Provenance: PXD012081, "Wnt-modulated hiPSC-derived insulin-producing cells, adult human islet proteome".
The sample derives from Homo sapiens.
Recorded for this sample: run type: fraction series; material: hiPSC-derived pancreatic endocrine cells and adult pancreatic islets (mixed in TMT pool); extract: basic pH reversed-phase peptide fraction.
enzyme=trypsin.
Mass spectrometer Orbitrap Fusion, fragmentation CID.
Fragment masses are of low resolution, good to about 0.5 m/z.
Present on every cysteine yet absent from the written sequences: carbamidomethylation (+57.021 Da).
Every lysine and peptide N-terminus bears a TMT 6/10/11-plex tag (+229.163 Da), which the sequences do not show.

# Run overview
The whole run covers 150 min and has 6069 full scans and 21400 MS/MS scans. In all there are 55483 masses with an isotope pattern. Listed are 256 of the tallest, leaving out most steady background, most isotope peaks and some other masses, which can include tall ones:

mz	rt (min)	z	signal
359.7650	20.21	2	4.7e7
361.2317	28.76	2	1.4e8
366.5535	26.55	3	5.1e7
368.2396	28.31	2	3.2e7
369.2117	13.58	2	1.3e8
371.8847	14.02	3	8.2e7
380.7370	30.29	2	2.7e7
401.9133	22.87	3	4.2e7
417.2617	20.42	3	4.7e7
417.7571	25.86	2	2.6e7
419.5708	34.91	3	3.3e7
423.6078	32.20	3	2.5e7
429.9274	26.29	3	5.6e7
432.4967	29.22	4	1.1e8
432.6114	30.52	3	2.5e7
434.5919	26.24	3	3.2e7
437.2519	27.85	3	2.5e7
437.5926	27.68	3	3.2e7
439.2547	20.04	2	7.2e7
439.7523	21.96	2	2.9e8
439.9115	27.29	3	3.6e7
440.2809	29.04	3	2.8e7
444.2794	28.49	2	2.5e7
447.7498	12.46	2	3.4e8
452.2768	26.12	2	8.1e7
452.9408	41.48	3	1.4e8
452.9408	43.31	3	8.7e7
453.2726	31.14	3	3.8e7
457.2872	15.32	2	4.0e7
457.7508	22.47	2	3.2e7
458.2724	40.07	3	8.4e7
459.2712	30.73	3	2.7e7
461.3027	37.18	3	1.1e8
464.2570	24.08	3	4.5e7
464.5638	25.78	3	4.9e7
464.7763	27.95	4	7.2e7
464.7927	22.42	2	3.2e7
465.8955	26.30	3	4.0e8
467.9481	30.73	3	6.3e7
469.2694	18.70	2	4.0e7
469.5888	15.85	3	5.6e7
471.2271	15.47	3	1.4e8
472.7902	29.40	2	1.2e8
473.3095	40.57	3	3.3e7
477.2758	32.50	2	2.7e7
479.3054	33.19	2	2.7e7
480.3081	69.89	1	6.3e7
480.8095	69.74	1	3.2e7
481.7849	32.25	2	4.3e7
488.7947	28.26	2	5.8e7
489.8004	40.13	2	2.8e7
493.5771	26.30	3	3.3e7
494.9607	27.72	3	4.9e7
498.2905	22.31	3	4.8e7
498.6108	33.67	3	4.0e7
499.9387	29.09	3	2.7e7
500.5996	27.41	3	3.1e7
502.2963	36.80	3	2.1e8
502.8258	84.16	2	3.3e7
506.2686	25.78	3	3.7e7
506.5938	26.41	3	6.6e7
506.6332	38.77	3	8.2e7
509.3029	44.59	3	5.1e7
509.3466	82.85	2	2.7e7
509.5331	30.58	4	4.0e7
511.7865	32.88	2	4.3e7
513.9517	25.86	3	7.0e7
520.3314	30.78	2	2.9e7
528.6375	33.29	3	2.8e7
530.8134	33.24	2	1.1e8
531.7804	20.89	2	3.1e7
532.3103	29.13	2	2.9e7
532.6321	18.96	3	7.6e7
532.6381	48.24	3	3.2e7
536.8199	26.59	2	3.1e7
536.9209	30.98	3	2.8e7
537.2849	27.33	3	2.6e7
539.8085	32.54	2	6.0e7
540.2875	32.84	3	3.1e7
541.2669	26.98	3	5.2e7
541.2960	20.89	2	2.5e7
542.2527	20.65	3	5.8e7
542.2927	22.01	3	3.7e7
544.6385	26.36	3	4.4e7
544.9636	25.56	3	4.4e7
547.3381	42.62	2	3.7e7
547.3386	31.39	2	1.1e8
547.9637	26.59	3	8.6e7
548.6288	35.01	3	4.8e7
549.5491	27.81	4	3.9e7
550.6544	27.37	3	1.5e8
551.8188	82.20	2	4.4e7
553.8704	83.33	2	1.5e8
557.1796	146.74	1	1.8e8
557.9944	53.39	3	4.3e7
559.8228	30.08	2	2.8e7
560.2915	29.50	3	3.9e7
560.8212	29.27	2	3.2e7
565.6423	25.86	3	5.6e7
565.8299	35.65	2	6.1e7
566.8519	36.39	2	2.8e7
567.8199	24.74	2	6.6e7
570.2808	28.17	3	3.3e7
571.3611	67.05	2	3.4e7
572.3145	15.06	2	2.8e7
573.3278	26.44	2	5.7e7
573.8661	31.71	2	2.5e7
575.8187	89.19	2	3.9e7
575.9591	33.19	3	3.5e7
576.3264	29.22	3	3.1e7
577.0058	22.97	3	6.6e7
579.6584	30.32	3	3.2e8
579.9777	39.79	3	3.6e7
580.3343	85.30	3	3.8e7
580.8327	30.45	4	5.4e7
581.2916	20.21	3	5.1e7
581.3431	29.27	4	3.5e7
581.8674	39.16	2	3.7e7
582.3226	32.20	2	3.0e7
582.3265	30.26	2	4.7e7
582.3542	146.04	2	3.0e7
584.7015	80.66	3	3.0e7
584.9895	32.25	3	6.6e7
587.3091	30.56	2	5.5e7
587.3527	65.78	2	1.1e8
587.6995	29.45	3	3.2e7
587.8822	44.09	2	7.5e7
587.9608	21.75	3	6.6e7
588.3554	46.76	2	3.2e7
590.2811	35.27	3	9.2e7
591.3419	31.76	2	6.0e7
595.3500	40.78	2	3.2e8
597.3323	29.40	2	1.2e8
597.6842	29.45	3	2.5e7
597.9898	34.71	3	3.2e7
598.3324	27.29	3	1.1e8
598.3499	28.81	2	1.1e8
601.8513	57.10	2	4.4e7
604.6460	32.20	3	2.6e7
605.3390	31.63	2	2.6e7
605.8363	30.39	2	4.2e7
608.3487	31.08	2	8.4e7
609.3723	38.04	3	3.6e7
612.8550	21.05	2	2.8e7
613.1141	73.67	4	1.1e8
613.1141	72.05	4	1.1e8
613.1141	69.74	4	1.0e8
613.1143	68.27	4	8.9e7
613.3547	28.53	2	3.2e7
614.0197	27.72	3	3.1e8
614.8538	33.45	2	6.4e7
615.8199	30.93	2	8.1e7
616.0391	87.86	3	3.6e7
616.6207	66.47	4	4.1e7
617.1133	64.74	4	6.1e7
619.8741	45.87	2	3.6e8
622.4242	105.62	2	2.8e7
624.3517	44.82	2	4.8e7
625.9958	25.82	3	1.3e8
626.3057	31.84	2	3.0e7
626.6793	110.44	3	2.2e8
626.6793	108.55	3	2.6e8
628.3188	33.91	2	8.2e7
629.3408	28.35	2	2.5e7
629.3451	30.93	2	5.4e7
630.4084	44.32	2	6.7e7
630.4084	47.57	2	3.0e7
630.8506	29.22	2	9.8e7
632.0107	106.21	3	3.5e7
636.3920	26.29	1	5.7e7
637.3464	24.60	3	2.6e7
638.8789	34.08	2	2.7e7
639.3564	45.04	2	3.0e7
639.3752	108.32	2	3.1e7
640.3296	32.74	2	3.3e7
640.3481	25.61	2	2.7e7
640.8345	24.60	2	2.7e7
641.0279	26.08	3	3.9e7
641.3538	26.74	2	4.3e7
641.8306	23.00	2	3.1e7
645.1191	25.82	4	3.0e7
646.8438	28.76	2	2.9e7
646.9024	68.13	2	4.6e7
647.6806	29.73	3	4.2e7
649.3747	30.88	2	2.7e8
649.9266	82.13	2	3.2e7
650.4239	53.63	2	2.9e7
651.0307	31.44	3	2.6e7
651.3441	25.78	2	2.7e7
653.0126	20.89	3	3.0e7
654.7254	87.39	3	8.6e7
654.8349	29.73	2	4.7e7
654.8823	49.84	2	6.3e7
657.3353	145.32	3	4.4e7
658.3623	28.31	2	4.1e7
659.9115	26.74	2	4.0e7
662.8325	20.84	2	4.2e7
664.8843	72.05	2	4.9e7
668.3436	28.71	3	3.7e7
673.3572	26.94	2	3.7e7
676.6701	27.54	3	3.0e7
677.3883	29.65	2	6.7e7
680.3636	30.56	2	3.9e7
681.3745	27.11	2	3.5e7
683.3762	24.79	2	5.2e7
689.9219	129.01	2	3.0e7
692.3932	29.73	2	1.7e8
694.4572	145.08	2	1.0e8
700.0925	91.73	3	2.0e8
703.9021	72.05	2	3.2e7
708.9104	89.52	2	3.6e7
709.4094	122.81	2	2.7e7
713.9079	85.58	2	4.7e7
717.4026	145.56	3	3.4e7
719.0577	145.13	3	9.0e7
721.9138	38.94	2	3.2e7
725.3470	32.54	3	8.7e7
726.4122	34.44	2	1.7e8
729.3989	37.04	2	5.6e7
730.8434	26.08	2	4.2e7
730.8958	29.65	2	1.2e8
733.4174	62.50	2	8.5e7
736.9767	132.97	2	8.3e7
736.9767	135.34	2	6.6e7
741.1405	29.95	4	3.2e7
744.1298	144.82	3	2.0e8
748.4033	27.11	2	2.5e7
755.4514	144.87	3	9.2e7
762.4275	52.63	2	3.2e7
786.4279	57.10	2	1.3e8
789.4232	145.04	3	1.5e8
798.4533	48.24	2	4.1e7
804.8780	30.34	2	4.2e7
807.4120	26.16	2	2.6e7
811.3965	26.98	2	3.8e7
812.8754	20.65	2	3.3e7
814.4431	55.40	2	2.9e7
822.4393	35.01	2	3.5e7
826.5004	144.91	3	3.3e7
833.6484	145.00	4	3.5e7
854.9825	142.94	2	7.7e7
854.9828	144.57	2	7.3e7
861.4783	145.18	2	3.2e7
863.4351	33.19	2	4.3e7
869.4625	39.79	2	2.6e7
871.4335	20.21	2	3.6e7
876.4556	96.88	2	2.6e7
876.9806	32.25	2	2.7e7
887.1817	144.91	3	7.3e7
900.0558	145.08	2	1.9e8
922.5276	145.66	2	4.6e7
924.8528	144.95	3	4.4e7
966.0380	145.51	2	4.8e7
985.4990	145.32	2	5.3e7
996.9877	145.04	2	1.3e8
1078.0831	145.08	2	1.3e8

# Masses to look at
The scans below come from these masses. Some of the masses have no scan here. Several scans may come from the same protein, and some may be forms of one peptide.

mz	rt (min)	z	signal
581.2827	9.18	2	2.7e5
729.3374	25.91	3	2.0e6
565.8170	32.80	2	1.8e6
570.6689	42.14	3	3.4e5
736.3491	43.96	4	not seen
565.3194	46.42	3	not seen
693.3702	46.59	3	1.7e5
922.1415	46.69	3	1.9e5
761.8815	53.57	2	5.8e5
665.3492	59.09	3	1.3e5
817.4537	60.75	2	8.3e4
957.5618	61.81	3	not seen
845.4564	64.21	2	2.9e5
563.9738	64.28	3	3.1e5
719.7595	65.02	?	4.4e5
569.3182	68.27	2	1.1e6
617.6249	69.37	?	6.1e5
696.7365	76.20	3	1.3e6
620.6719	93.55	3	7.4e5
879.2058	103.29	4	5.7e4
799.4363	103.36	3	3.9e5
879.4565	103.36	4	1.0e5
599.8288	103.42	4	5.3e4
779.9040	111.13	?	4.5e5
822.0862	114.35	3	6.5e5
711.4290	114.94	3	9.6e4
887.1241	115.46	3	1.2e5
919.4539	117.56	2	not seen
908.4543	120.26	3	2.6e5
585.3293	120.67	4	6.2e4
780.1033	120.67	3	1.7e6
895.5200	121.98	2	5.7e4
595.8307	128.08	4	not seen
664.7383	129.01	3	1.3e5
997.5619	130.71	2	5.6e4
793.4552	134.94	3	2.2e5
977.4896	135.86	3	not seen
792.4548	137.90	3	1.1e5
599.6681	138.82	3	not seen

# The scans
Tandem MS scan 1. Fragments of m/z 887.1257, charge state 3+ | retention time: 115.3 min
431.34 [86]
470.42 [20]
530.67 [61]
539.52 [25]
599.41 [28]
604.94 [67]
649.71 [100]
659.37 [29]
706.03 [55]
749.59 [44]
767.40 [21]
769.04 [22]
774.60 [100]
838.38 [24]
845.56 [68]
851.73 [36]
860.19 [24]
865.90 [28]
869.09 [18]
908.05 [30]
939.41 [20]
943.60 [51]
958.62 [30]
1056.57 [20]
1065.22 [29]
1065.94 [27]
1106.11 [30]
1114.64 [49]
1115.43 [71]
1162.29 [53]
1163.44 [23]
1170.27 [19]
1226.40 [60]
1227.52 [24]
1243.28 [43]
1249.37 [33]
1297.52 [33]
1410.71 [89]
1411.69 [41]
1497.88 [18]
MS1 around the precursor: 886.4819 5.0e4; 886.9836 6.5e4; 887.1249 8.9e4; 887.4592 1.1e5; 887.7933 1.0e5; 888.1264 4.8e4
Sequence: NAPSPAATSSIAISGM[Oxidation]IADEVQQR
Confidence: 0.99
Labelled peaks:
  431.34 y3
  470.42 b8^2
  599.41 b4
  649.71 b12^2
  659.37 y5
  706.03 b13^2
  749.59 b14^2
  767.40 b6
  769.04 b15-H2O^2
  838.38 b7
  845.56 y7
  851.73 b16^2
  908.05 b17^2
  939.41 b8
  943.60 b18^2
  958.62 y8
  1056.57 b20-H2O^2
  1065.94 b20^2 or y21-H2O^2
  1106.11 b21-H2O^2
  1115.43 b21^2
  1170.27 b22-H2O^2
  1243.28 b23^2
  1249.37 y11
  1410.71 b13
  1411.69 b13+i
  1497.88 b14

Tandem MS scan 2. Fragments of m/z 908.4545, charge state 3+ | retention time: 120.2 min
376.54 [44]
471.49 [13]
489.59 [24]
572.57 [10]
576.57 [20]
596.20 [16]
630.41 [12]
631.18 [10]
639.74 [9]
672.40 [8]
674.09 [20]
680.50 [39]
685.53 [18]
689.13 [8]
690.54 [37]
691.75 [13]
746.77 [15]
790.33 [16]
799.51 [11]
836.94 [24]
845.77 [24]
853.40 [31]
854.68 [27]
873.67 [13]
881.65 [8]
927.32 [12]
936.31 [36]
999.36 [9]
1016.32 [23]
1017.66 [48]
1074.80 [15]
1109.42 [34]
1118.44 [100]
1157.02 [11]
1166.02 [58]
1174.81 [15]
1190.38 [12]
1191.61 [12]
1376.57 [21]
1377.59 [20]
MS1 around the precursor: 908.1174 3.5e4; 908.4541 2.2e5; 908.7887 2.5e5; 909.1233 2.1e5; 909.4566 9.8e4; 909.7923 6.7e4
Sequence: QITLNDM[Oxidation]ESVDSEYYNSLK
Confidence: 0.99
Labelled peaks:
  376.54 y1
  471.49 b2 or y2-H2O
  489.59 y2
  572.57 b3
  576.57 y3
  630.41 b9-H2O^2
  639.74 b9^2
  685.53 b4
  689.13 b10^2
  690.54 y4
  746.77 b11^2
  790.33 b12^2
  799.51 b5
  845.77 b13-H2O^2
  853.40 y5
  854.68 b13^2
  927.32 b14-H2O^2
  936.31 b14^2
  1017.66 b15^2
  1074.80 b16^2
  1109.42 b17-H2O^2
  1118.44 b17^2
  1166.02 b18-H2O^2
  1174.81 b18^2 or y18-H2O^2

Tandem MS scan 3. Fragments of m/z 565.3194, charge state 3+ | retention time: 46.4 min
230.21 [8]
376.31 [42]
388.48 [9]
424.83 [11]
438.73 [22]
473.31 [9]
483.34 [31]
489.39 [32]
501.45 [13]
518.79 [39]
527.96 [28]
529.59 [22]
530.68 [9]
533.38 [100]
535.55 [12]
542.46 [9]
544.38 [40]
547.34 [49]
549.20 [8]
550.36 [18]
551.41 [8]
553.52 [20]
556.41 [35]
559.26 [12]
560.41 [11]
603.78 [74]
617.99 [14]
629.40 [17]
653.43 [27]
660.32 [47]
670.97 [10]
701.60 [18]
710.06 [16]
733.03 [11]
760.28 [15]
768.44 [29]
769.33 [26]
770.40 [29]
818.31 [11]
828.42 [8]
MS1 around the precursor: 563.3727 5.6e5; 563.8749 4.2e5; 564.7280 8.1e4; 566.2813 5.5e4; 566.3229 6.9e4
Sequence: SAAYVPEEELK
Confidence: 0.95
Labelled peaks:
  230.21 b3^2
  376.31 y1
  438.73 y5^2
  489.39 y2
  603.78 b9^2
  660.32 b10^2
  818.31 b6

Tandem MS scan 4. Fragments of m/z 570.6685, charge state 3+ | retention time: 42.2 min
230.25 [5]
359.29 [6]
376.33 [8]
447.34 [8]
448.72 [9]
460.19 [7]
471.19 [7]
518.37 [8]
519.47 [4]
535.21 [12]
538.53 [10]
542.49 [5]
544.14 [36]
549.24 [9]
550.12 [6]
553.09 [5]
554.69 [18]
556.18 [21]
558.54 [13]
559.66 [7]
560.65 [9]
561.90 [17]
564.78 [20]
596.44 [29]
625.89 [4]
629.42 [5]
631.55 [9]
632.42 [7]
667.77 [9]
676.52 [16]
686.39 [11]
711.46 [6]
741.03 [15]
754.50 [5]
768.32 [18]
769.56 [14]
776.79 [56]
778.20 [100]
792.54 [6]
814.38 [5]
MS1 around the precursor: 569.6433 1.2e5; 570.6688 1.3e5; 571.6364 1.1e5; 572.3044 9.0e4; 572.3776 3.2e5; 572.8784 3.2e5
Sequence: ETLLQSYNKR
Confidence: 0.98
Labelled peaks:
  359.29 b1
  448.72 y5^2
  460.19 b2
  564.78 precursor-H2O^3
  625.89 y8^2
  629.42 y3-NH3
  676.52 y9^2
  686.39 b4
  768.32 b9^2
  792.54 y4-NH3
  814.38 b5

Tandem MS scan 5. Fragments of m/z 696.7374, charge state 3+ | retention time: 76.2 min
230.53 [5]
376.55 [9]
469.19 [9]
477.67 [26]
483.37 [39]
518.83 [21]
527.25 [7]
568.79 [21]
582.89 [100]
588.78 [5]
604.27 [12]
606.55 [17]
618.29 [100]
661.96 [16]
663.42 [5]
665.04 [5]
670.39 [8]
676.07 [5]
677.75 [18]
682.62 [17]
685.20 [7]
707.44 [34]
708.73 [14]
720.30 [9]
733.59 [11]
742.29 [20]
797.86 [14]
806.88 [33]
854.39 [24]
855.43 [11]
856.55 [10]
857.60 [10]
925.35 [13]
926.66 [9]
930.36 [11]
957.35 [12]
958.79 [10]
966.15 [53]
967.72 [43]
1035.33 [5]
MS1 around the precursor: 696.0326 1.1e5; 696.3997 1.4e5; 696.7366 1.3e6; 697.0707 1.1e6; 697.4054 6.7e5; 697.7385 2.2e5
Sequence: FKTEAQAFTETK
Confidence: 0.99
Labelled peaks:
  376.55 y1
  527.25 y7^2
  606.55 y3
  618.29 b7^2
  677.75 y10^2
  682.62 b8-H2O^2
  707.44 y4
  742.29 b9^2
  806.88 b10^2
  854.39 y5
  855.43 y5+i
  925.35 y6

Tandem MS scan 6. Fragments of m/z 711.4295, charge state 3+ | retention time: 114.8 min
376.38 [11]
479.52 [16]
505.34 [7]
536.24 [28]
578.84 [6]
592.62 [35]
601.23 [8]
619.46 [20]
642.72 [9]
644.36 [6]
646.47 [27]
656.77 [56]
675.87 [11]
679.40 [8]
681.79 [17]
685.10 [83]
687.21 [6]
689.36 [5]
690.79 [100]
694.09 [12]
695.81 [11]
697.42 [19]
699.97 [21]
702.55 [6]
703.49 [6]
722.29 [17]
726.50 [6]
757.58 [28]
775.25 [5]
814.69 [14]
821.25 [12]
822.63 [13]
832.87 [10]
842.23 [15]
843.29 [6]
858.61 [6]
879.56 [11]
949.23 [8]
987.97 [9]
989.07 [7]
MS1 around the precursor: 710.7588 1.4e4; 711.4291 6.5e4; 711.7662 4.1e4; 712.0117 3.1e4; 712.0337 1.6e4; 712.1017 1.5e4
Sequence: KEIQLLQMANEK
Confidence: 0.99
Labelled peaks:
  376.38 y1
  479.52 b4^2
  505.34 y2
  536.24 b5^2
  592.62 b6^2
  619.46 y3
  656.77 b7^2
  690.79 y4
  722.29 b8^2
  757.58 b9^2
  814.69 b10^2

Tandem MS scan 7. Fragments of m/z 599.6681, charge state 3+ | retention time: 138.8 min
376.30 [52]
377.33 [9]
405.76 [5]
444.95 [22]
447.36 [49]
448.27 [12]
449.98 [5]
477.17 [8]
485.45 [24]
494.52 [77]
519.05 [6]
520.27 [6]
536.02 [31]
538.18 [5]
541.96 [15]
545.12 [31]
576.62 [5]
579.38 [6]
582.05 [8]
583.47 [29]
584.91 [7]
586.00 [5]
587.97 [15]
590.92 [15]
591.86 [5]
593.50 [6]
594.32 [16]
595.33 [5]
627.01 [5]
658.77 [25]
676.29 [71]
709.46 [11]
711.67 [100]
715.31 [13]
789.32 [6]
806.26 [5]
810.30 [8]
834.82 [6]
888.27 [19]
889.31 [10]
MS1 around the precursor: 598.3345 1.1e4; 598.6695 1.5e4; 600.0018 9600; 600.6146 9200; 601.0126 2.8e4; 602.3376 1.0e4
Sequence: AEPDFVVTDFAK
Confidence: 0.99
Labelled peaks:
  376.30 y1
  377.33 y1+i
  405.76 y5^2
  444.95 b6^2
  447.36 y2
  448.27 y2+i
  485.45 b7-H2O^2
  494.52 b7^2
  536.02 b8-H2O^2
  545.12 b8^2
  594.32 y3
  595.33 y3+i
  676.29 b10^2
  709.46 y4
  711.67 b11^2
  789.32 b5
  810.30 y5
  888.27 b6
  889.31 b6+i

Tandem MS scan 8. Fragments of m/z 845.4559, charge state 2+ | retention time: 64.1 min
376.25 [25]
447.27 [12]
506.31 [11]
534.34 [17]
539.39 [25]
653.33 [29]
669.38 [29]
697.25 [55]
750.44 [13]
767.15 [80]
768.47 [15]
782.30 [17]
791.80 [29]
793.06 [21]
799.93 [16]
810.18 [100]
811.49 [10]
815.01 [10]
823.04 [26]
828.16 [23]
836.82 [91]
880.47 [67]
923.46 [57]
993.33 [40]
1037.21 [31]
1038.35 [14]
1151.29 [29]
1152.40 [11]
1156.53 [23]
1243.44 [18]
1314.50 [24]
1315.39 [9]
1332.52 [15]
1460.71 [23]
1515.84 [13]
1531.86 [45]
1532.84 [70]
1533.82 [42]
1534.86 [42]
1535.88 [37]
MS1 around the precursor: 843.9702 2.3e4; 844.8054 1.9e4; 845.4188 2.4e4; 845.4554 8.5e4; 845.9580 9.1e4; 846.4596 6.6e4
Sequence: GCSYLLNNYK
Confidence: 0.99
Labelled peaks:
  376.25 y1
  447.27 b2
  506.31 a3
  534.34 b3
  539.39 y2
  653.33 y3
  669.38 a4
  697.25 b4
  767.15 y4
  782.30 a5
  810.18 b5
  836.82 precursor-H2O^2
  880.47 y5
  923.46 b6
  993.33 y6
  1037.21 b7
  1038.35 b7+i
  1151.29 b8
  1152.40 b8+i
  1156.53 y7
  1243.44 y8
  1314.50 b9
  1315.39 b9+i

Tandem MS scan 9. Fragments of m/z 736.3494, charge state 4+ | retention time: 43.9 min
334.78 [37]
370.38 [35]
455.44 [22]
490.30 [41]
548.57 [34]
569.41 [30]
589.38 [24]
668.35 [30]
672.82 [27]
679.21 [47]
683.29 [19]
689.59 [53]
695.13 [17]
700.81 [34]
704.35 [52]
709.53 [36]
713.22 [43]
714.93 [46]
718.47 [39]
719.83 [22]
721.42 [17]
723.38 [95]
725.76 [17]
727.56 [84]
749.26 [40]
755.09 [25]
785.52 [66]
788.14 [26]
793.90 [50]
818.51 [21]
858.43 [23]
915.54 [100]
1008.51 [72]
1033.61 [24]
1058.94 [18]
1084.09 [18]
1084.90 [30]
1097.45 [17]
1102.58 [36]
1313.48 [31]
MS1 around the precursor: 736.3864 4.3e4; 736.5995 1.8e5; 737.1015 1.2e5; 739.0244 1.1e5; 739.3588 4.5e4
Sequence: NPQVASTWNEVNSHSNAQCVSNNR
Confidence: 0.99
Labelled peaks:
  490.30 y4
  569.41 b3
  589.38 y5
  668.35 b4
  672.82 y17^3
  721.42 b5-H2O
  749.26 y6
  785.52 b12^2
  793.90 y14^2
  858.43 y15^2
  915.54 y16^2
  1008.51 y17^2
  1033.61 b17^2
  1058.94 y18^2
  1097.45 b18^2
  1102.58 y19^2

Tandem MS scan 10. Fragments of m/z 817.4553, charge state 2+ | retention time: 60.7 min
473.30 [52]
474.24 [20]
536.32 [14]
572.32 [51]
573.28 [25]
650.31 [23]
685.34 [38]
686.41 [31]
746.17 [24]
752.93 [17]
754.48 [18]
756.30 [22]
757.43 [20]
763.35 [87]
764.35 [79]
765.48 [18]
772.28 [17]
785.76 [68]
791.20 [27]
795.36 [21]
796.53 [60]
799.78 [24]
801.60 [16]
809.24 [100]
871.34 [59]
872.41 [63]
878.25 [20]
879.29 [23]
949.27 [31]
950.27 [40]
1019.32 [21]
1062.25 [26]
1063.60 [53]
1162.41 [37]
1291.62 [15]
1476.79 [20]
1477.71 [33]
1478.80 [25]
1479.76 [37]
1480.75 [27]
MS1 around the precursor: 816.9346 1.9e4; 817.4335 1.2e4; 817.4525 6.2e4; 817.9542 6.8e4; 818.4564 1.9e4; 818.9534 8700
Sequence: NEVIADINCK
Confidence: 0.99
Labelled peaks:
  473.30 b2
  474.24 b2+i
  536.32 y2
  572.32 b3
  573.28 b3+i
  650.31 y3
  685.34 b4
  756.30 b5
  763.35 y4
  809.24 precursor-NH3^2
  871.34 b6
  878.25 y5
  949.27 y6

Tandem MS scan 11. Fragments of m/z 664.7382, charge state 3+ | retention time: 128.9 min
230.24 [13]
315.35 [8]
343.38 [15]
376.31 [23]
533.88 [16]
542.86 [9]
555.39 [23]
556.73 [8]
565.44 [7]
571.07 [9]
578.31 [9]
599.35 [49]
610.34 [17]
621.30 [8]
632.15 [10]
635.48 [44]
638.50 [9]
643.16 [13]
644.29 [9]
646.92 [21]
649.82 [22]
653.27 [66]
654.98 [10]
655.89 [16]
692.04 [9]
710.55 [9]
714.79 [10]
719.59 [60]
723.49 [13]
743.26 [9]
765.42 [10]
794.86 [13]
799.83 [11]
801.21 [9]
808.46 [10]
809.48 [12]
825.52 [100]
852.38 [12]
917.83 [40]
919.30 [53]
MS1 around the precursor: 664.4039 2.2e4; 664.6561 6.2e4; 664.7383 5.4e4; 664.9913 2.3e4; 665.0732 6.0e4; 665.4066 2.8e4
Sequence: LPDEKVELFSK
Confidence: 0.99
Labelled peaks:
  315.35 a1
  343.38 b1
  376.31 y1
  555.39 b3
  571.07 b6^2
  610.34 y3
  635.48 b7^2
  654.98 y7^2
  692.04 b8^2
  710.55 y8-H2O^2
  719.59 y8^2
  723.49 y4
  765.42 b9^2
  825.52 y10^2
  852.38 y5

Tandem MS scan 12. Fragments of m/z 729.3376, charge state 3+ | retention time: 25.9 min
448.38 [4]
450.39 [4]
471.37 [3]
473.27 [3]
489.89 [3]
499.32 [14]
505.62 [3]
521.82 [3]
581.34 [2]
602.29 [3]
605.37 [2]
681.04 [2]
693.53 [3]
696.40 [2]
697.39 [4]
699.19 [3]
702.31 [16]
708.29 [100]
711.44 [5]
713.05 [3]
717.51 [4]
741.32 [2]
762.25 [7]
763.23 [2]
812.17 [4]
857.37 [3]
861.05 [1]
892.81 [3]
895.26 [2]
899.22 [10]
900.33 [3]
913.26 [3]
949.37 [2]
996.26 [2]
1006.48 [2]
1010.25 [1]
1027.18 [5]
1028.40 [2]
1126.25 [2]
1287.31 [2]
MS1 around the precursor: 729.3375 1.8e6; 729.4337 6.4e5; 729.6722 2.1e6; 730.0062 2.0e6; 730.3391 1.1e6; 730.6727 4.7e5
Sequence: STYCATM[Oxidation]VQHCEALNR
Confidence: 0.99
Labelled peaks:
  473.27 y4
  581.34 b3
  602.29 y5
  762.25 y6
  763.23 y6+i
  812.17 b5
  857.37 b12^2
  892.81 b13^2
  895.26 b6-H2O
  899.22 y7
  900.33 y7+i
  913.26 b6
  949.37 b14^2
  1006.48 b15^2
  1027.18 y8

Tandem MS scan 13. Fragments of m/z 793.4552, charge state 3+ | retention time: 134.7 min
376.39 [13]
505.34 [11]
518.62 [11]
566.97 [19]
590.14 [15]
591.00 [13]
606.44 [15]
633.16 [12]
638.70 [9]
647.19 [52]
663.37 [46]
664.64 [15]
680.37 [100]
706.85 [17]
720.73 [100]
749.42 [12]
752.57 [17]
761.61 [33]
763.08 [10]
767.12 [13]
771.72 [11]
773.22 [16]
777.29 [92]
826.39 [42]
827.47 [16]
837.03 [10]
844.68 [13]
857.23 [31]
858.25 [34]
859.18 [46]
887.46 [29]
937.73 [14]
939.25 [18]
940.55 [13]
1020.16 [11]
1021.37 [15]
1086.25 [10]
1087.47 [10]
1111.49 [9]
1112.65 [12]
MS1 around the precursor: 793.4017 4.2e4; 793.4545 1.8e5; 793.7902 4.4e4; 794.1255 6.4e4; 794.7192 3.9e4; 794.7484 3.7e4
Sequence: VRPLNPEGSLFLYGTEK
Confidence: 0.99
Labelled peaks:
  376.39 y1
  505.34 y2
  518.62 b7^2
  606.44 y3
  647.19 b10^2
  663.37 y4
  720.73 b11^2
  777.29 b12^2
  826.39 y5
  827.47 y5+i
  858.25 b13^2
  887.46 b14^2
  937.73 b15^2

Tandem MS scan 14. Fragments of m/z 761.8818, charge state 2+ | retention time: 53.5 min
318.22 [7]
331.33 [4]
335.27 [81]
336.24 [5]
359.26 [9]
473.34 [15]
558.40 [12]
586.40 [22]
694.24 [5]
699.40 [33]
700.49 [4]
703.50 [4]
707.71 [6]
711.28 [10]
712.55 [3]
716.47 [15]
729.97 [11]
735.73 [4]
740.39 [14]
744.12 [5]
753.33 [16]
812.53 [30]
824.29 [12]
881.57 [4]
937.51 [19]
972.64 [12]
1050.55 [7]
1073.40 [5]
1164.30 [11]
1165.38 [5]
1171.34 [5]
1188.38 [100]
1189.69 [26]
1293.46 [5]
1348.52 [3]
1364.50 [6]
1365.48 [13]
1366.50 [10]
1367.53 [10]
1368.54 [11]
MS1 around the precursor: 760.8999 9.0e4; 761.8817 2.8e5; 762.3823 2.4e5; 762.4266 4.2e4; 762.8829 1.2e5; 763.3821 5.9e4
Sequence: ENILLCTDCR
Confidence: 0.99
Labelled peaks:
  318.22 y2-NH3
  331.33 a1
  335.27 y2
  359.26 b1
  473.34 b2
  558.40 a3
  586.40 b3
  694.24 y5-NH3
  699.40 b4
  700.49 b4+i
  711.28 y5
  812.53 b5
  824.29 y6
  937.51 y7
  972.64 b6
  1050.55 y8

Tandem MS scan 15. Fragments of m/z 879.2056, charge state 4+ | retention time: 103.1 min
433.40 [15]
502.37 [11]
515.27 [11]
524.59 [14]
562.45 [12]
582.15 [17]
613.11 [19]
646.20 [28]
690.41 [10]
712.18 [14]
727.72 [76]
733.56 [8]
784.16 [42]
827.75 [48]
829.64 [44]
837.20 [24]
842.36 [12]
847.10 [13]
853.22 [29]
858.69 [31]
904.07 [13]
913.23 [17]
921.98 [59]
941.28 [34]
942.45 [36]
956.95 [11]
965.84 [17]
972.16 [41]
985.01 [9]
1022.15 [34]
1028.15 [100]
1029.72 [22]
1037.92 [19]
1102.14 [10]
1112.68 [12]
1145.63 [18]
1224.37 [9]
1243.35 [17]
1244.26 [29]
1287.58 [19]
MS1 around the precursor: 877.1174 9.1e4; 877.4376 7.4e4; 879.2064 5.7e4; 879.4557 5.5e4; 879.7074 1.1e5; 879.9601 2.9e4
Sequence: QGSPDQVSPVSEMTSTSLYQDKQEGK
Confidence: 0.99
Labelled peaks:
  582.15 b4-NH3 or y6^2
  690.41 y4
  784.16 y9^2
  827.75 b14-H2O^2 or y10^2
  829.64 y18^3
  837.20 b14^2
  842.36 b6
  858.69 y19^3
  941.28 b7
  972.16 y13^2
  1022.15 b18-H2O^2
  1037.92 y14^2
  1102.14 y15^2
  1112.68 b19^2
  1145.63 y16^2
  1224.37 b10
  1243.35 y18^2
  1287.58 y19^2

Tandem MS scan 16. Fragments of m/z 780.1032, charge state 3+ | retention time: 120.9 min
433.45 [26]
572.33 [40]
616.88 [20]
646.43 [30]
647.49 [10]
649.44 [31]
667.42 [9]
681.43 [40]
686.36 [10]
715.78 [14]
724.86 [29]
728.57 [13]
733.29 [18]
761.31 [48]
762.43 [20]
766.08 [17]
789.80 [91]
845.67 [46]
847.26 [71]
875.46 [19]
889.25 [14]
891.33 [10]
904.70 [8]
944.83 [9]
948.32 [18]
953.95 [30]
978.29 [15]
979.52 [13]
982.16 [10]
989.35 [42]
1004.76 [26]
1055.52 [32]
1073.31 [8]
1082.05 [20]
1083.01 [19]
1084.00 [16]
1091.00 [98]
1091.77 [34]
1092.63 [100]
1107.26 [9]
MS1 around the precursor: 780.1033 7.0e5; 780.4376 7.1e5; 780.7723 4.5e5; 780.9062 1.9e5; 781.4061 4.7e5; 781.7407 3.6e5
Sequence: TLSDDIKESLESEGK
Confidence: 0.99
Labelled peaks:
  433.45 y2
  646.43 b4
  647.49 b4+i
  649.44 y4
  733.29 y9^2
  761.31 b5
  762.43 b5+i
  789.80 y10^2
  845.67 b11^2
  847.26 y11^2
  889.25 b12^2
  891.33 y6
  904.70 y12^2
  948.32 y13^2
  953.95 b13^2
  982.16 b14^2
  1004.76 y14^2

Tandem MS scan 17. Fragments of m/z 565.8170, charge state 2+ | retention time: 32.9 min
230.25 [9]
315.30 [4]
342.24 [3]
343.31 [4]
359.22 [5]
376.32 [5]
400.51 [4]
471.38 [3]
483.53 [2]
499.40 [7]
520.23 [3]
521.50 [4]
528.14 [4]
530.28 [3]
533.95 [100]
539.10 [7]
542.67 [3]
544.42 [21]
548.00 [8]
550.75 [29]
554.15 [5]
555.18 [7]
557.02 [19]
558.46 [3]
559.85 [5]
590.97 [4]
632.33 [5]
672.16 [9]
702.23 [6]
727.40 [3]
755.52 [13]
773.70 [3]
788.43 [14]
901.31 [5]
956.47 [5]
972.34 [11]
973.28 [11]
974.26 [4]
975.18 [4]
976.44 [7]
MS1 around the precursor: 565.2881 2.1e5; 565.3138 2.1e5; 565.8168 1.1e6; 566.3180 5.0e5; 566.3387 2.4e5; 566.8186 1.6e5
Sequence: SWERAPR
Confidence: 0.90
Labelled peaks:
  343.31 y3
  499.40 y4
  557.02 precursor-H2O^2
  632.33 b3
  788.43 b4
  956.47 b6

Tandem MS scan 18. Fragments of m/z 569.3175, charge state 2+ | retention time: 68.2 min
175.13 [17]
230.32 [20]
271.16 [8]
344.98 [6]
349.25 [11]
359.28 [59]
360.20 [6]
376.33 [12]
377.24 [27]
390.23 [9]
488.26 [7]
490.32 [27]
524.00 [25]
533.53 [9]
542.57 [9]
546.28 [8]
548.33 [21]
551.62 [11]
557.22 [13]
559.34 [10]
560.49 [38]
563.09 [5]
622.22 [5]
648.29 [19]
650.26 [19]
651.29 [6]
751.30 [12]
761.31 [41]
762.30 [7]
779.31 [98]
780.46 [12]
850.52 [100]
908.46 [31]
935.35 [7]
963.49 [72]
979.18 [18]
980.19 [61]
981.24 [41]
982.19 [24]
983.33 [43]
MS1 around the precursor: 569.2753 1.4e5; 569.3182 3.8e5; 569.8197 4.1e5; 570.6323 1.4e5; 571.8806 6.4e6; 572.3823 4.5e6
Sequence: FLCEALR
Confidence: 0.99
Labelled peaks:
  175.13 y1
  271.16 y2-NH3
  349.25 a1
  359.28 y3
  360.20 y3+i
  377.24 b1
  488.26 y4
  490.32 b2
  560.49 precursor-H2O^2
  622.22 a3
  648.29 y5
  650.26 b3
  651.29 b3+i
  761.31 y6
  762.30 y6+i
  779.31 b4
  780.46 b4+i
  850.52 b5
  963.49 b6

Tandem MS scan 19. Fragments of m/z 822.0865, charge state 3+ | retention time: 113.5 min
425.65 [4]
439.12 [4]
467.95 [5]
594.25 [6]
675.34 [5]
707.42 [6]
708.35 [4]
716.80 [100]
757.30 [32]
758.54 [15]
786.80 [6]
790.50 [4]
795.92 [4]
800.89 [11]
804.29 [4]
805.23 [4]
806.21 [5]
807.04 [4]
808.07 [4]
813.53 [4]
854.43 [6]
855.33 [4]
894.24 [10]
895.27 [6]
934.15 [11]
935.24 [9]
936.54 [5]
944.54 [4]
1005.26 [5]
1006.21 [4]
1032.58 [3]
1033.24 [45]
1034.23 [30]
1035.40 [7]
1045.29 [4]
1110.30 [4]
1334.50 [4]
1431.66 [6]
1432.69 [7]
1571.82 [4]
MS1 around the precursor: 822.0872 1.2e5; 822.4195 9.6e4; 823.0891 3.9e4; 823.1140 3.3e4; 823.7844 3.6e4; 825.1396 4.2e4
Sequence: FGCPWGVPPETIHPGNVQSR
Confidence: 0.90
Labelled peaks:
  594.25 b3
  707.42 y13-H2O^2
  716.80 y13^2
  757.30 y7
  854.43 b13^2
  894.24 y8
  895.27 y8+i
  934.15 b6
  1033.24 b7
  1034.23 b7+i
  1334.50 y12
  1431.66 y13

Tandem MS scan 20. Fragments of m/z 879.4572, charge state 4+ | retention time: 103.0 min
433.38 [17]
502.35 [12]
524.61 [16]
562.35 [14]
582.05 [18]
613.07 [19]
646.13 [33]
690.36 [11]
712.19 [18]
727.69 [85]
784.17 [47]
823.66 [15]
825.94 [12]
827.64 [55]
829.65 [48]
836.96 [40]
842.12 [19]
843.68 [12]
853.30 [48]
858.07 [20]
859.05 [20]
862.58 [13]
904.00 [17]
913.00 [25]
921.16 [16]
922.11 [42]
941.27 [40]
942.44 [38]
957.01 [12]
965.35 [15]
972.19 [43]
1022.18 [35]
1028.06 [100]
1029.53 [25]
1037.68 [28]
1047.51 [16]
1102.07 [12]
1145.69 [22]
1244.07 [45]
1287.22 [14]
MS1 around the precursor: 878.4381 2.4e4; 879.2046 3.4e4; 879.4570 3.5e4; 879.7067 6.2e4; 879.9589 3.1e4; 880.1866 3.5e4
Sequence: QGSPDQVSPVSEMTSTSLYQDKQEGK as its M+1 isotope
Confidence: 0.98
Labelled peaks:
  562.35 y3
  582.05 b4-NH3 or y6^2
  690.36 y4
  827.64 b14-H2O^2 or y10^2
  829.65 y18^3
  836.96 b14^2
  842.12 b6
  941.27 b7
  965.35 b17-H2O^2
  972.19 y13^2
  1037.68 y14^2
  1047.51 y5
  1102.07 y15^2
  1145.69 y16^2
  1244.07 y18^2
  1287.22 y19^2

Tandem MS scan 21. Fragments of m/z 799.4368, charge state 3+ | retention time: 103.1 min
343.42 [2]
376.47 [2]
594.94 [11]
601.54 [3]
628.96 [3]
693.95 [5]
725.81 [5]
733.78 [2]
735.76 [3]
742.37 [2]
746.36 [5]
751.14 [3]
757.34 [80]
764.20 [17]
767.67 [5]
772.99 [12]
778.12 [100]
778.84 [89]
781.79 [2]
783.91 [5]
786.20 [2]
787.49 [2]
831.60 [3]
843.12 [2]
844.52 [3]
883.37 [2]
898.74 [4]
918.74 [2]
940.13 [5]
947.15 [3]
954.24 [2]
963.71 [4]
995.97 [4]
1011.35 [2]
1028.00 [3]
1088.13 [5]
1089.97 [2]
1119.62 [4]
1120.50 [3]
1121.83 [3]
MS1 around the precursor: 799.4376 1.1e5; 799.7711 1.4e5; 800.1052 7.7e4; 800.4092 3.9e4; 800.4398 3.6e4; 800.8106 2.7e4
Sequence: IM[Oxidation]ASSPDM[Oxidation]DLATVSALRK
Confidence: 0.90
Labelled peaks:
  831.60 y13^2
  918.74 y15^2
  954.24 y16^2

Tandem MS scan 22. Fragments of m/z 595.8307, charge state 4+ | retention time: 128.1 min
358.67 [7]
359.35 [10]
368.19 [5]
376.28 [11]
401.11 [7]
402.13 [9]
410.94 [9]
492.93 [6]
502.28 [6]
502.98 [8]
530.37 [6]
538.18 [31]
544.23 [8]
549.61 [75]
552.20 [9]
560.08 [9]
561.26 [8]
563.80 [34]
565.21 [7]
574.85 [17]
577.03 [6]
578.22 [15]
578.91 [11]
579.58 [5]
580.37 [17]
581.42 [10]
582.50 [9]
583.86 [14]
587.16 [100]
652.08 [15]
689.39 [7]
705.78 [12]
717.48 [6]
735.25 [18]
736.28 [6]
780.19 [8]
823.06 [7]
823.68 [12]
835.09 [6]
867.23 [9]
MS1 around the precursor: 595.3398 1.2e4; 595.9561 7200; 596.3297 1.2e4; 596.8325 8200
Sequence: IM[Oxidation]ASSPDMDLATVSALRK
Confidence: 0.99
Labelled peaks:
  376.28 y1
  502.28 y7^2
  538.18 y8^2
  549.61 y13^3
  652.08 y10^2
  689.39 b11^2
  735.25 b5
  736.28 b5+i
  823.68 y13^2
  867.23 y14^2

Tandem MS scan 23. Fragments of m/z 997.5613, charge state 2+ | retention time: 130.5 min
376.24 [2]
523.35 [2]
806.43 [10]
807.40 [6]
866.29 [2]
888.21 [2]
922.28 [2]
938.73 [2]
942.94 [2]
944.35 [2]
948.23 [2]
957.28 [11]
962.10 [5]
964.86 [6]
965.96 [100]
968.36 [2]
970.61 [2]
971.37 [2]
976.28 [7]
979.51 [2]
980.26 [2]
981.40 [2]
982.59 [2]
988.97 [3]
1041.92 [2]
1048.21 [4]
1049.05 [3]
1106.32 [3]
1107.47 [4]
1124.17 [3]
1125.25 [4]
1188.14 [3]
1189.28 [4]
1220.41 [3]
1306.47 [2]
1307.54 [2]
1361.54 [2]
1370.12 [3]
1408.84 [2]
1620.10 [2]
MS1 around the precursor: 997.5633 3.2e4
Sequence: ANGM[Oxidation]GVIGQDGLLFK
Confidence: 0.90
Labelled peaks:
  523.35 y2
  806.43 y5
  807.40 y5+i
  1106.32 y8

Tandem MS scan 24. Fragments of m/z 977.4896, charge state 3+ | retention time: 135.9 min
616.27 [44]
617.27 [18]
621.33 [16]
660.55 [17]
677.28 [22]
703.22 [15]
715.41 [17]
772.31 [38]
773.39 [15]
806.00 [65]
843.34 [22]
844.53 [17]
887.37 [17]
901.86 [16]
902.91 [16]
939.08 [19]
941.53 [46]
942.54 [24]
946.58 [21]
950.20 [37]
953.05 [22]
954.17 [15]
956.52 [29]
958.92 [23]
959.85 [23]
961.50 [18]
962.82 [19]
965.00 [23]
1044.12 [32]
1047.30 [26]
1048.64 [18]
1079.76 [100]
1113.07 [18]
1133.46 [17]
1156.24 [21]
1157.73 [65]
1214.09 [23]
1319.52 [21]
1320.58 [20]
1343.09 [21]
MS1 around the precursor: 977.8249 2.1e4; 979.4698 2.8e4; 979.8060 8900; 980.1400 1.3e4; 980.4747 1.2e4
Sequence: ICTVTGWGNTQYYGQQAGVLQEAR as its M+1 isotope
Confidence: 0.90
Labelled peaks:
  616.27 y5
  617.27 y5+i
  703.22 b4
  715.41 y6
  772.31 y7
  773.39 y7+i
  806.00 y14^2 or b12^2
  843.34 y8
  887.37 b13^2
  941.53 y17^2
  1044.12 b16^2
  1047.30 b7
  1079.76 b17^2
  1157.73 b19^2
  1214.09 y22^2 or b20^2
  1319.52 y12 or b10

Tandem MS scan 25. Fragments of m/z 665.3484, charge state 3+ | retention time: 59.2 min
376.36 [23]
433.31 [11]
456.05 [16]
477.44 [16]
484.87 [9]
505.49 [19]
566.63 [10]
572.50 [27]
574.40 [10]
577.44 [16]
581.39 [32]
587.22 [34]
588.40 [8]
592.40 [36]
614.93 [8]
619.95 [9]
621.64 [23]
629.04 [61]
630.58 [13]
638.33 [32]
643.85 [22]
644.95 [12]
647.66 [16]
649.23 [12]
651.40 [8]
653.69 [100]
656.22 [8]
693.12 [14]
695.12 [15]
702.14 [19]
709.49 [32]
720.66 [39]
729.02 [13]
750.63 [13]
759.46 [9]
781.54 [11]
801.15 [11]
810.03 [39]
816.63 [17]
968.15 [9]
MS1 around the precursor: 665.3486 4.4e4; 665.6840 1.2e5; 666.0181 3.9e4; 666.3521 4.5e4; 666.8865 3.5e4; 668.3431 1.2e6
Sequence: M[Oxidation]YIYSGNSLQDTK
Confidence: 0.99
Labelled peaks:
  376.36 y1
  477.44 y2
  572.50 b8-H2O^2
  574.40 y3-H2O
  581.39 b8^2
  592.40 y3
  629.04 b9-H2O^2
  653.69 b3
  693.12 b10-H2O^2
  702.14 b10^2
  720.66 y4
  750.63 b11-H2O^2
  759.46 b11^2
  816.63 b4 or y5-NH3

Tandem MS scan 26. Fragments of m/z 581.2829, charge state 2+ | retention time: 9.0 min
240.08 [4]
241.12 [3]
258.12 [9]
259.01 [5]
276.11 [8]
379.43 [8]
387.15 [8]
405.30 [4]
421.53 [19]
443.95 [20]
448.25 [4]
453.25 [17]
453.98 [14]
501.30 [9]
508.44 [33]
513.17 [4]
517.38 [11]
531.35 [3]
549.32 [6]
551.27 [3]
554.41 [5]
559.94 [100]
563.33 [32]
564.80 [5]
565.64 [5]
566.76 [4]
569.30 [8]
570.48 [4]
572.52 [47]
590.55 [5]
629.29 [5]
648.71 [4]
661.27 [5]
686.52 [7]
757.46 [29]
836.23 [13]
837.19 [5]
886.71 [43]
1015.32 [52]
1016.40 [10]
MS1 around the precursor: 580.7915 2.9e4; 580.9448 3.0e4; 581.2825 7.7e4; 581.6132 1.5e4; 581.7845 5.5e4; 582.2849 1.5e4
Sequence: AAEAGGAEEQ
Confidence: 0.99
Labelled peaks:
  258.12 y2-H2O
  276.11 y2
  387.15 y3-H2O
  405.30 y3
  501.30 b3
  554.41 b4-H2O
  629.29 b5
  661.27 y7
  686.52 b6
  757.46 b7
  886.71 b8
  1015.32 b9
  1016.40 b9+i

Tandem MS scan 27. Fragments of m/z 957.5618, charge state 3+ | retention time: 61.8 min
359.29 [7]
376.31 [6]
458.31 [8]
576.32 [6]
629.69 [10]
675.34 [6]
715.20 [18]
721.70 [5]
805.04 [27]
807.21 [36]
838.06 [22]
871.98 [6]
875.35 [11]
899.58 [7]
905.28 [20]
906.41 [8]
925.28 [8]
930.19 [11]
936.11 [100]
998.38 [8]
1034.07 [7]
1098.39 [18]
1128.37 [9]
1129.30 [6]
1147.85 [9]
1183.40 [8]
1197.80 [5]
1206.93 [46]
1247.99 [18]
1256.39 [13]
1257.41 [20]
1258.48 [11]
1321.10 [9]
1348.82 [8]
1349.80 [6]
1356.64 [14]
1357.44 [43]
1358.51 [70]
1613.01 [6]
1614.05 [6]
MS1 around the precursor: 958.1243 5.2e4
Sequence: EVPSKEEPSPVKAEVAEK as its M+1 isotope
Confidence: 0.99
Labelled peaks:
  576.32 y3
  629.69 b7^2
  675.34 y4
  715.20 y9^2
  721.70 b9^2
  807.21 y11^2
  838.06 y17^3
  871.98 y12^2
  875.35 y6
  936.11 y13^2
  998.38 b12^2
  1034.07 b13^2
  1098.39 b14^2
  1128.37 b6
  1129.30 b6+i
  1147.85 b15^2
  1183.40 b16^2
  1206.93 y16^2
  1247.99 b17^2
  1256.39 y17^2
  1257.41 b7
  1258.48 b7+i

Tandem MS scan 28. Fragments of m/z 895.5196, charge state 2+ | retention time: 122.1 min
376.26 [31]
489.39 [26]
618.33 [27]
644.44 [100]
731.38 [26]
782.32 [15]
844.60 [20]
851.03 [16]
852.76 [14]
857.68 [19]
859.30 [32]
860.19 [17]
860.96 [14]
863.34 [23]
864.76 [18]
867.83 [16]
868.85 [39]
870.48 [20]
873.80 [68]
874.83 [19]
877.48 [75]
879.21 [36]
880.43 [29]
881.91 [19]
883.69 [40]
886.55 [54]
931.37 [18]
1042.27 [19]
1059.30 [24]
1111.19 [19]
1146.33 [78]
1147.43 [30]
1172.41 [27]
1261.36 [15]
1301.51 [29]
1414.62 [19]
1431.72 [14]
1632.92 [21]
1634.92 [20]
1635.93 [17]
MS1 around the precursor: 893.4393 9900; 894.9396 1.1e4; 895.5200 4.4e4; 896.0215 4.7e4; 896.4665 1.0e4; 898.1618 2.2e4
Sequence: EGIDSQSLIELK
Confidence: 0.99
Labelled peaks:
  376.26 y1
  489.39 y2
  618.33 y3
  644.44 b4
  731.38 y4 or b5
  844.60 y5
  859.30 b6
  860.19 b6+i
  886.55 precursor-H2O^2
  931.37 y6
  1059.30 b8 or y7
  1146.33 y8
  1147.43 y8+i
  1172.41 b9
  1301.51 b10
  1414.62 b11
  1431.72 y11

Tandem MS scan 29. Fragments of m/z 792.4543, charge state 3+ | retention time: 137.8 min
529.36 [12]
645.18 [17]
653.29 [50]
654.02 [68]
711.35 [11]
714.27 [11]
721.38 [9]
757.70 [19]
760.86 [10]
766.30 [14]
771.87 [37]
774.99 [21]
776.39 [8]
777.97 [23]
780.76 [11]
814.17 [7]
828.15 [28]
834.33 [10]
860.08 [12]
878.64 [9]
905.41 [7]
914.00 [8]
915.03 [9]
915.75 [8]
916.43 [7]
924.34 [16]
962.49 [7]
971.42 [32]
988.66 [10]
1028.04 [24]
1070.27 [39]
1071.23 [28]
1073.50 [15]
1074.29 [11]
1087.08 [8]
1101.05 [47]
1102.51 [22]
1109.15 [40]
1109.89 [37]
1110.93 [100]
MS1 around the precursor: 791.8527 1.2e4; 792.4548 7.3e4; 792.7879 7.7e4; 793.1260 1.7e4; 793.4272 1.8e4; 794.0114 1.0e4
Sequence: GLEQGIQDNKITANLFR
Confidence: 0.99
Labelled peaks:
  529.36 b3
  653.29 y9^2
  711.35 y10^2
  714.27 b5
  721.38 y6
  771.87 b10^2
  774.99 y11^2
  828.15 b11^2
  834.33 y7
  860.08 y13^2
  878.64 b12^2
  914.00 b13^2
  915.03 y14-H2O^2
  924.34 y14^2
  971.42 b14^2
  988.66 y15^2
  1028.04 b15^2
  1070.27 b8
  1071.23 b8+i
  1101.05 b16^2

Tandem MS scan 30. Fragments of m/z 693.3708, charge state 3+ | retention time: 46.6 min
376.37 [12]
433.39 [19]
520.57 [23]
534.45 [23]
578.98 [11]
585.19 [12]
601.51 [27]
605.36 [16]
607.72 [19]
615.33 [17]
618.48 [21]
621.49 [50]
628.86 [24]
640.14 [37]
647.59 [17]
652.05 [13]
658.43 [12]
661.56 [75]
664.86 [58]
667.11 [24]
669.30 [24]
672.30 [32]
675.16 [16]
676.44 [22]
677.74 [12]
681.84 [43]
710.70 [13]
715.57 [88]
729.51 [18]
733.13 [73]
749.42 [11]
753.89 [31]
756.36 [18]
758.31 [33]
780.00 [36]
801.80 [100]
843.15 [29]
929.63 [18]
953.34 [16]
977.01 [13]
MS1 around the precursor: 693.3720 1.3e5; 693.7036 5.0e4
Sequence: DSPVQSPNFQQTGSK
Confidence: 0.90
Labelled peaks:
  376.37 y1
  520.57 y3
  601.51 b9^2
  618.48 y9^2
  621.49 y4
  729.51 b11^2
  749.42 y5
  756.36 b5
  780.00 b12^2
  843.15 b14-H2O^2

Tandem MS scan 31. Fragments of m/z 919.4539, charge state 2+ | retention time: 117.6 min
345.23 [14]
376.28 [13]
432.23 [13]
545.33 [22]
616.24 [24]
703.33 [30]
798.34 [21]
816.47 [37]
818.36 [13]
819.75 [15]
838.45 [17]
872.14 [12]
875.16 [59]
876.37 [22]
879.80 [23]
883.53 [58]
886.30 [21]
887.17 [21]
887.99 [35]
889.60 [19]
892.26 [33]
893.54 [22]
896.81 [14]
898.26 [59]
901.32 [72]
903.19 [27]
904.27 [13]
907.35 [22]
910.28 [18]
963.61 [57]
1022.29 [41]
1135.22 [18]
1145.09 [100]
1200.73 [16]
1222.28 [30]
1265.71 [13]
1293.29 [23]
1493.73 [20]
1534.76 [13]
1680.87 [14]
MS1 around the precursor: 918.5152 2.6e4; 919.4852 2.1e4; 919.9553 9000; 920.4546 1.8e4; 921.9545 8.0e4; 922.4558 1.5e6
Sequence: DSLASLFPSEEEER
Confidence: 0.99
Labelled peaks:
  345.23 b1
  432.23 b2
  545.33 b3
  616.24 b4
  703.33 b5
  798.34 b6-H2O
  816.47 b6
  875.16 y7
  910.28 precursor-H2O^2
  963.61 b7
  1022.29 y8
  1135.22 y9
  1222.28 y10
  1293.29 y11
  1493.73 y13
  1534.76 b12

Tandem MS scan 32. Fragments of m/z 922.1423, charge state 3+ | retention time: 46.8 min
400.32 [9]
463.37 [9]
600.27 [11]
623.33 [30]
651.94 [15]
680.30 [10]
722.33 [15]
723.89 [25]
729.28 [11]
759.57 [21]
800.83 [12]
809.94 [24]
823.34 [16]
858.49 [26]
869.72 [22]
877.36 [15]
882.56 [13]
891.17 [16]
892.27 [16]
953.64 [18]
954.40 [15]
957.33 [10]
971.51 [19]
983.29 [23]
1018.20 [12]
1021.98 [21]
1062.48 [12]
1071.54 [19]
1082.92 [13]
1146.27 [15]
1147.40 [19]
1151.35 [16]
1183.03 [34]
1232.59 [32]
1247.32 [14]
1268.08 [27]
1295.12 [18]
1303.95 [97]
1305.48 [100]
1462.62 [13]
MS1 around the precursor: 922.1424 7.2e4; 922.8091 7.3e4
Sequence: AVAEEESKGSATYCTVCSK
Confidence: 0.99
Labelled peaks:
  400.32 b2
  463.37 y2
  600.27 b4
  623.33 y3
  651.94 b8^2
  680.30 b9^2
  722.33 y4
  723.89 b10^2
  729.28 b5
  759.57 b11^2
  800.83 b12-H2O^2
  809.94 b12^2
  823.34 y5
  858.49 b6
  882.56 b13-H2O^2
  971.51 b14^2
  983.29 y6
  1021.98 b15^2
  1062.48 b16-H2O^2
  1071.54 b16^2
  1082.92 y15^2
  1146.27 y7
  1147.40 y16^2
  1151.35 b17^2
  1183.03 y17^2
  1232.59 y18^2
  1247.32 y8
  1462.62 y11

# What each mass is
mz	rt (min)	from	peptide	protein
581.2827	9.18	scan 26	AAEAGGAEEQ	MAP1B
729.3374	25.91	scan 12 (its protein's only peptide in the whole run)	STYCATM[Oxidation]VQHCEALNR	GPN3 (rests on one peptide)
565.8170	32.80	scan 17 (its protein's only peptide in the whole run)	SWERAPR	PLEKHG4B (rests on one peptide)
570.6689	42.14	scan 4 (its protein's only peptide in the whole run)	ETLLQSYNKR	MED22 (rests on one peptide)
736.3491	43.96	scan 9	NPQVASTWNEVNSHSNAQCVSNNR	PCM1
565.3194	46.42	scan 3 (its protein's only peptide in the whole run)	SAAYVPEEELK	TSHZ1 (rests on one peptide)
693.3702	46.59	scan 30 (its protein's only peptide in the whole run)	DSPVQSPNFQQTGSK	WNK3 (rests on one peptide)
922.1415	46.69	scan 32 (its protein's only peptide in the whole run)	AVAEEESKGSATYCTVCSK	ZNF622 (rests on one peptide)
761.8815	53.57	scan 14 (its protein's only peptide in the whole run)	ENILLCTDCR	RERE (rests on one peptide)
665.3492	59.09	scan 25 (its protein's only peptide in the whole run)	M[Oxidation]YIYSGNSLQDTK	PHAF1 (rests on one peptide)
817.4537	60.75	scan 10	NEVIADINCK	OSBPL1A
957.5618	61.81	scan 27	EVPSKEEPSPVKAEVAEK as its M+1 isotope	MAP1B
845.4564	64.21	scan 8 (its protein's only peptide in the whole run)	GCSYLLNNYK	ALG12 (rests on one peptide)
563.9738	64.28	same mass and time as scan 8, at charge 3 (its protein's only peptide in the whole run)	GCSYLLNNYK	ALG12 (rests on one peptide)
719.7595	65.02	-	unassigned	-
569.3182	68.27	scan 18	FLCEALR	NLRP2
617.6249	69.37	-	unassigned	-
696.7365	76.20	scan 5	FKTEAQAFTETK	NLRP2
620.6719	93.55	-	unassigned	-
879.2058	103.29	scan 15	QGSPDQVSPVSEMTSTSLYQDKQEGK	MAP1B
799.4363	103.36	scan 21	IM[Oxidation]ASSPDM[Oxidation]DLATVSALRK	PYCR1
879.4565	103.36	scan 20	QGSPDQVSPVSEMTSTSLYQDKQEGK as its M+1 isotope	MAP1B
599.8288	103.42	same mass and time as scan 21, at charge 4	IM[Oxidation]ASSPDM[Oxidation]DLATVSALRK	PYCR1
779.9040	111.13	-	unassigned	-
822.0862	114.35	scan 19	FGCPWGVPPETIHPGNVQSR	MAN2A1
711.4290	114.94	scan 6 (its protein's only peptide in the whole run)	KEIQLLQMANEK	TBC1D24 (rests on one peptide)
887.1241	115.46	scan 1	NAPSPAATSSIAISGM[Oxidation]IADEVQQR	L2HGDH
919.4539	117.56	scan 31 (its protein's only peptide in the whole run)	DSLASLFPSEEEER	KLC3 (rests on one peptide)
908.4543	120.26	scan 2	QITLNDM[Oxidation]ESVDSEYYNSLK	NEDD4L
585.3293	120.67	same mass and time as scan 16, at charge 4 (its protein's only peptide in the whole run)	TLSDDIKESLESEGK	ATE1 (rests on one peptide)
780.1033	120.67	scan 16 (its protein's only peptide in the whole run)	TLSDDIKESLESEGK	ATE1 (rests on one peptide)
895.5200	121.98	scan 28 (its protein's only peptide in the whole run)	EGIDSQSLIELK	CEP120 (rests on one peptide)
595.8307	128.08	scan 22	IM[Oxidation]ASSPDMDLATVSALRK	PYCR1
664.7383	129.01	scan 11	LPDEKVELFSK	PCM1
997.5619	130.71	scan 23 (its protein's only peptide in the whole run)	ANGM[Oxidation]GVIGQDGLLFK	EXOSC3 (rests on one peptide)
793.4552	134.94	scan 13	VRPLNPEGSLFLYGTEK	CDC42BPG
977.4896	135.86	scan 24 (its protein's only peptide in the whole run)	ICTVTGWGNTQYYGQQAGVLQEAR as its M+1 isotope	HPN (rests on one peptide)
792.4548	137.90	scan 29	GLEQGIQDNKITANLFR	MAN2A1
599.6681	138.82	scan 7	AEPDFVVTDFAK	UBA1

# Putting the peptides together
- Scans 5 and 18: 2 peptides of NACHT, LRR and PYD domains-containing protein 2 (NLRP2, Q9NX02). These scans cover residues 127-138 and 944-950 of its 1062 residues.
- Scans 9 and 11: 2 peptides of Pericentriolar material 1 protein (PCM1, Q15154). These scans cover residues 389-399 and 550-573 of its 2024 residues.
- Scans 15, 20, 26 and 27: 3 peptides of Microtubule-associated protein 1B (MAP1B, P46821). These scans cover residues 606-623, 1052-1061 and 1436-1461 of its 2468 residues.
- Scans 19 and 29: 2 peptides of Alpha-mannosidase 2 (MAN2A1, Q16706). These scans cover residues 380-399 and 965-981 of its 1144 residues.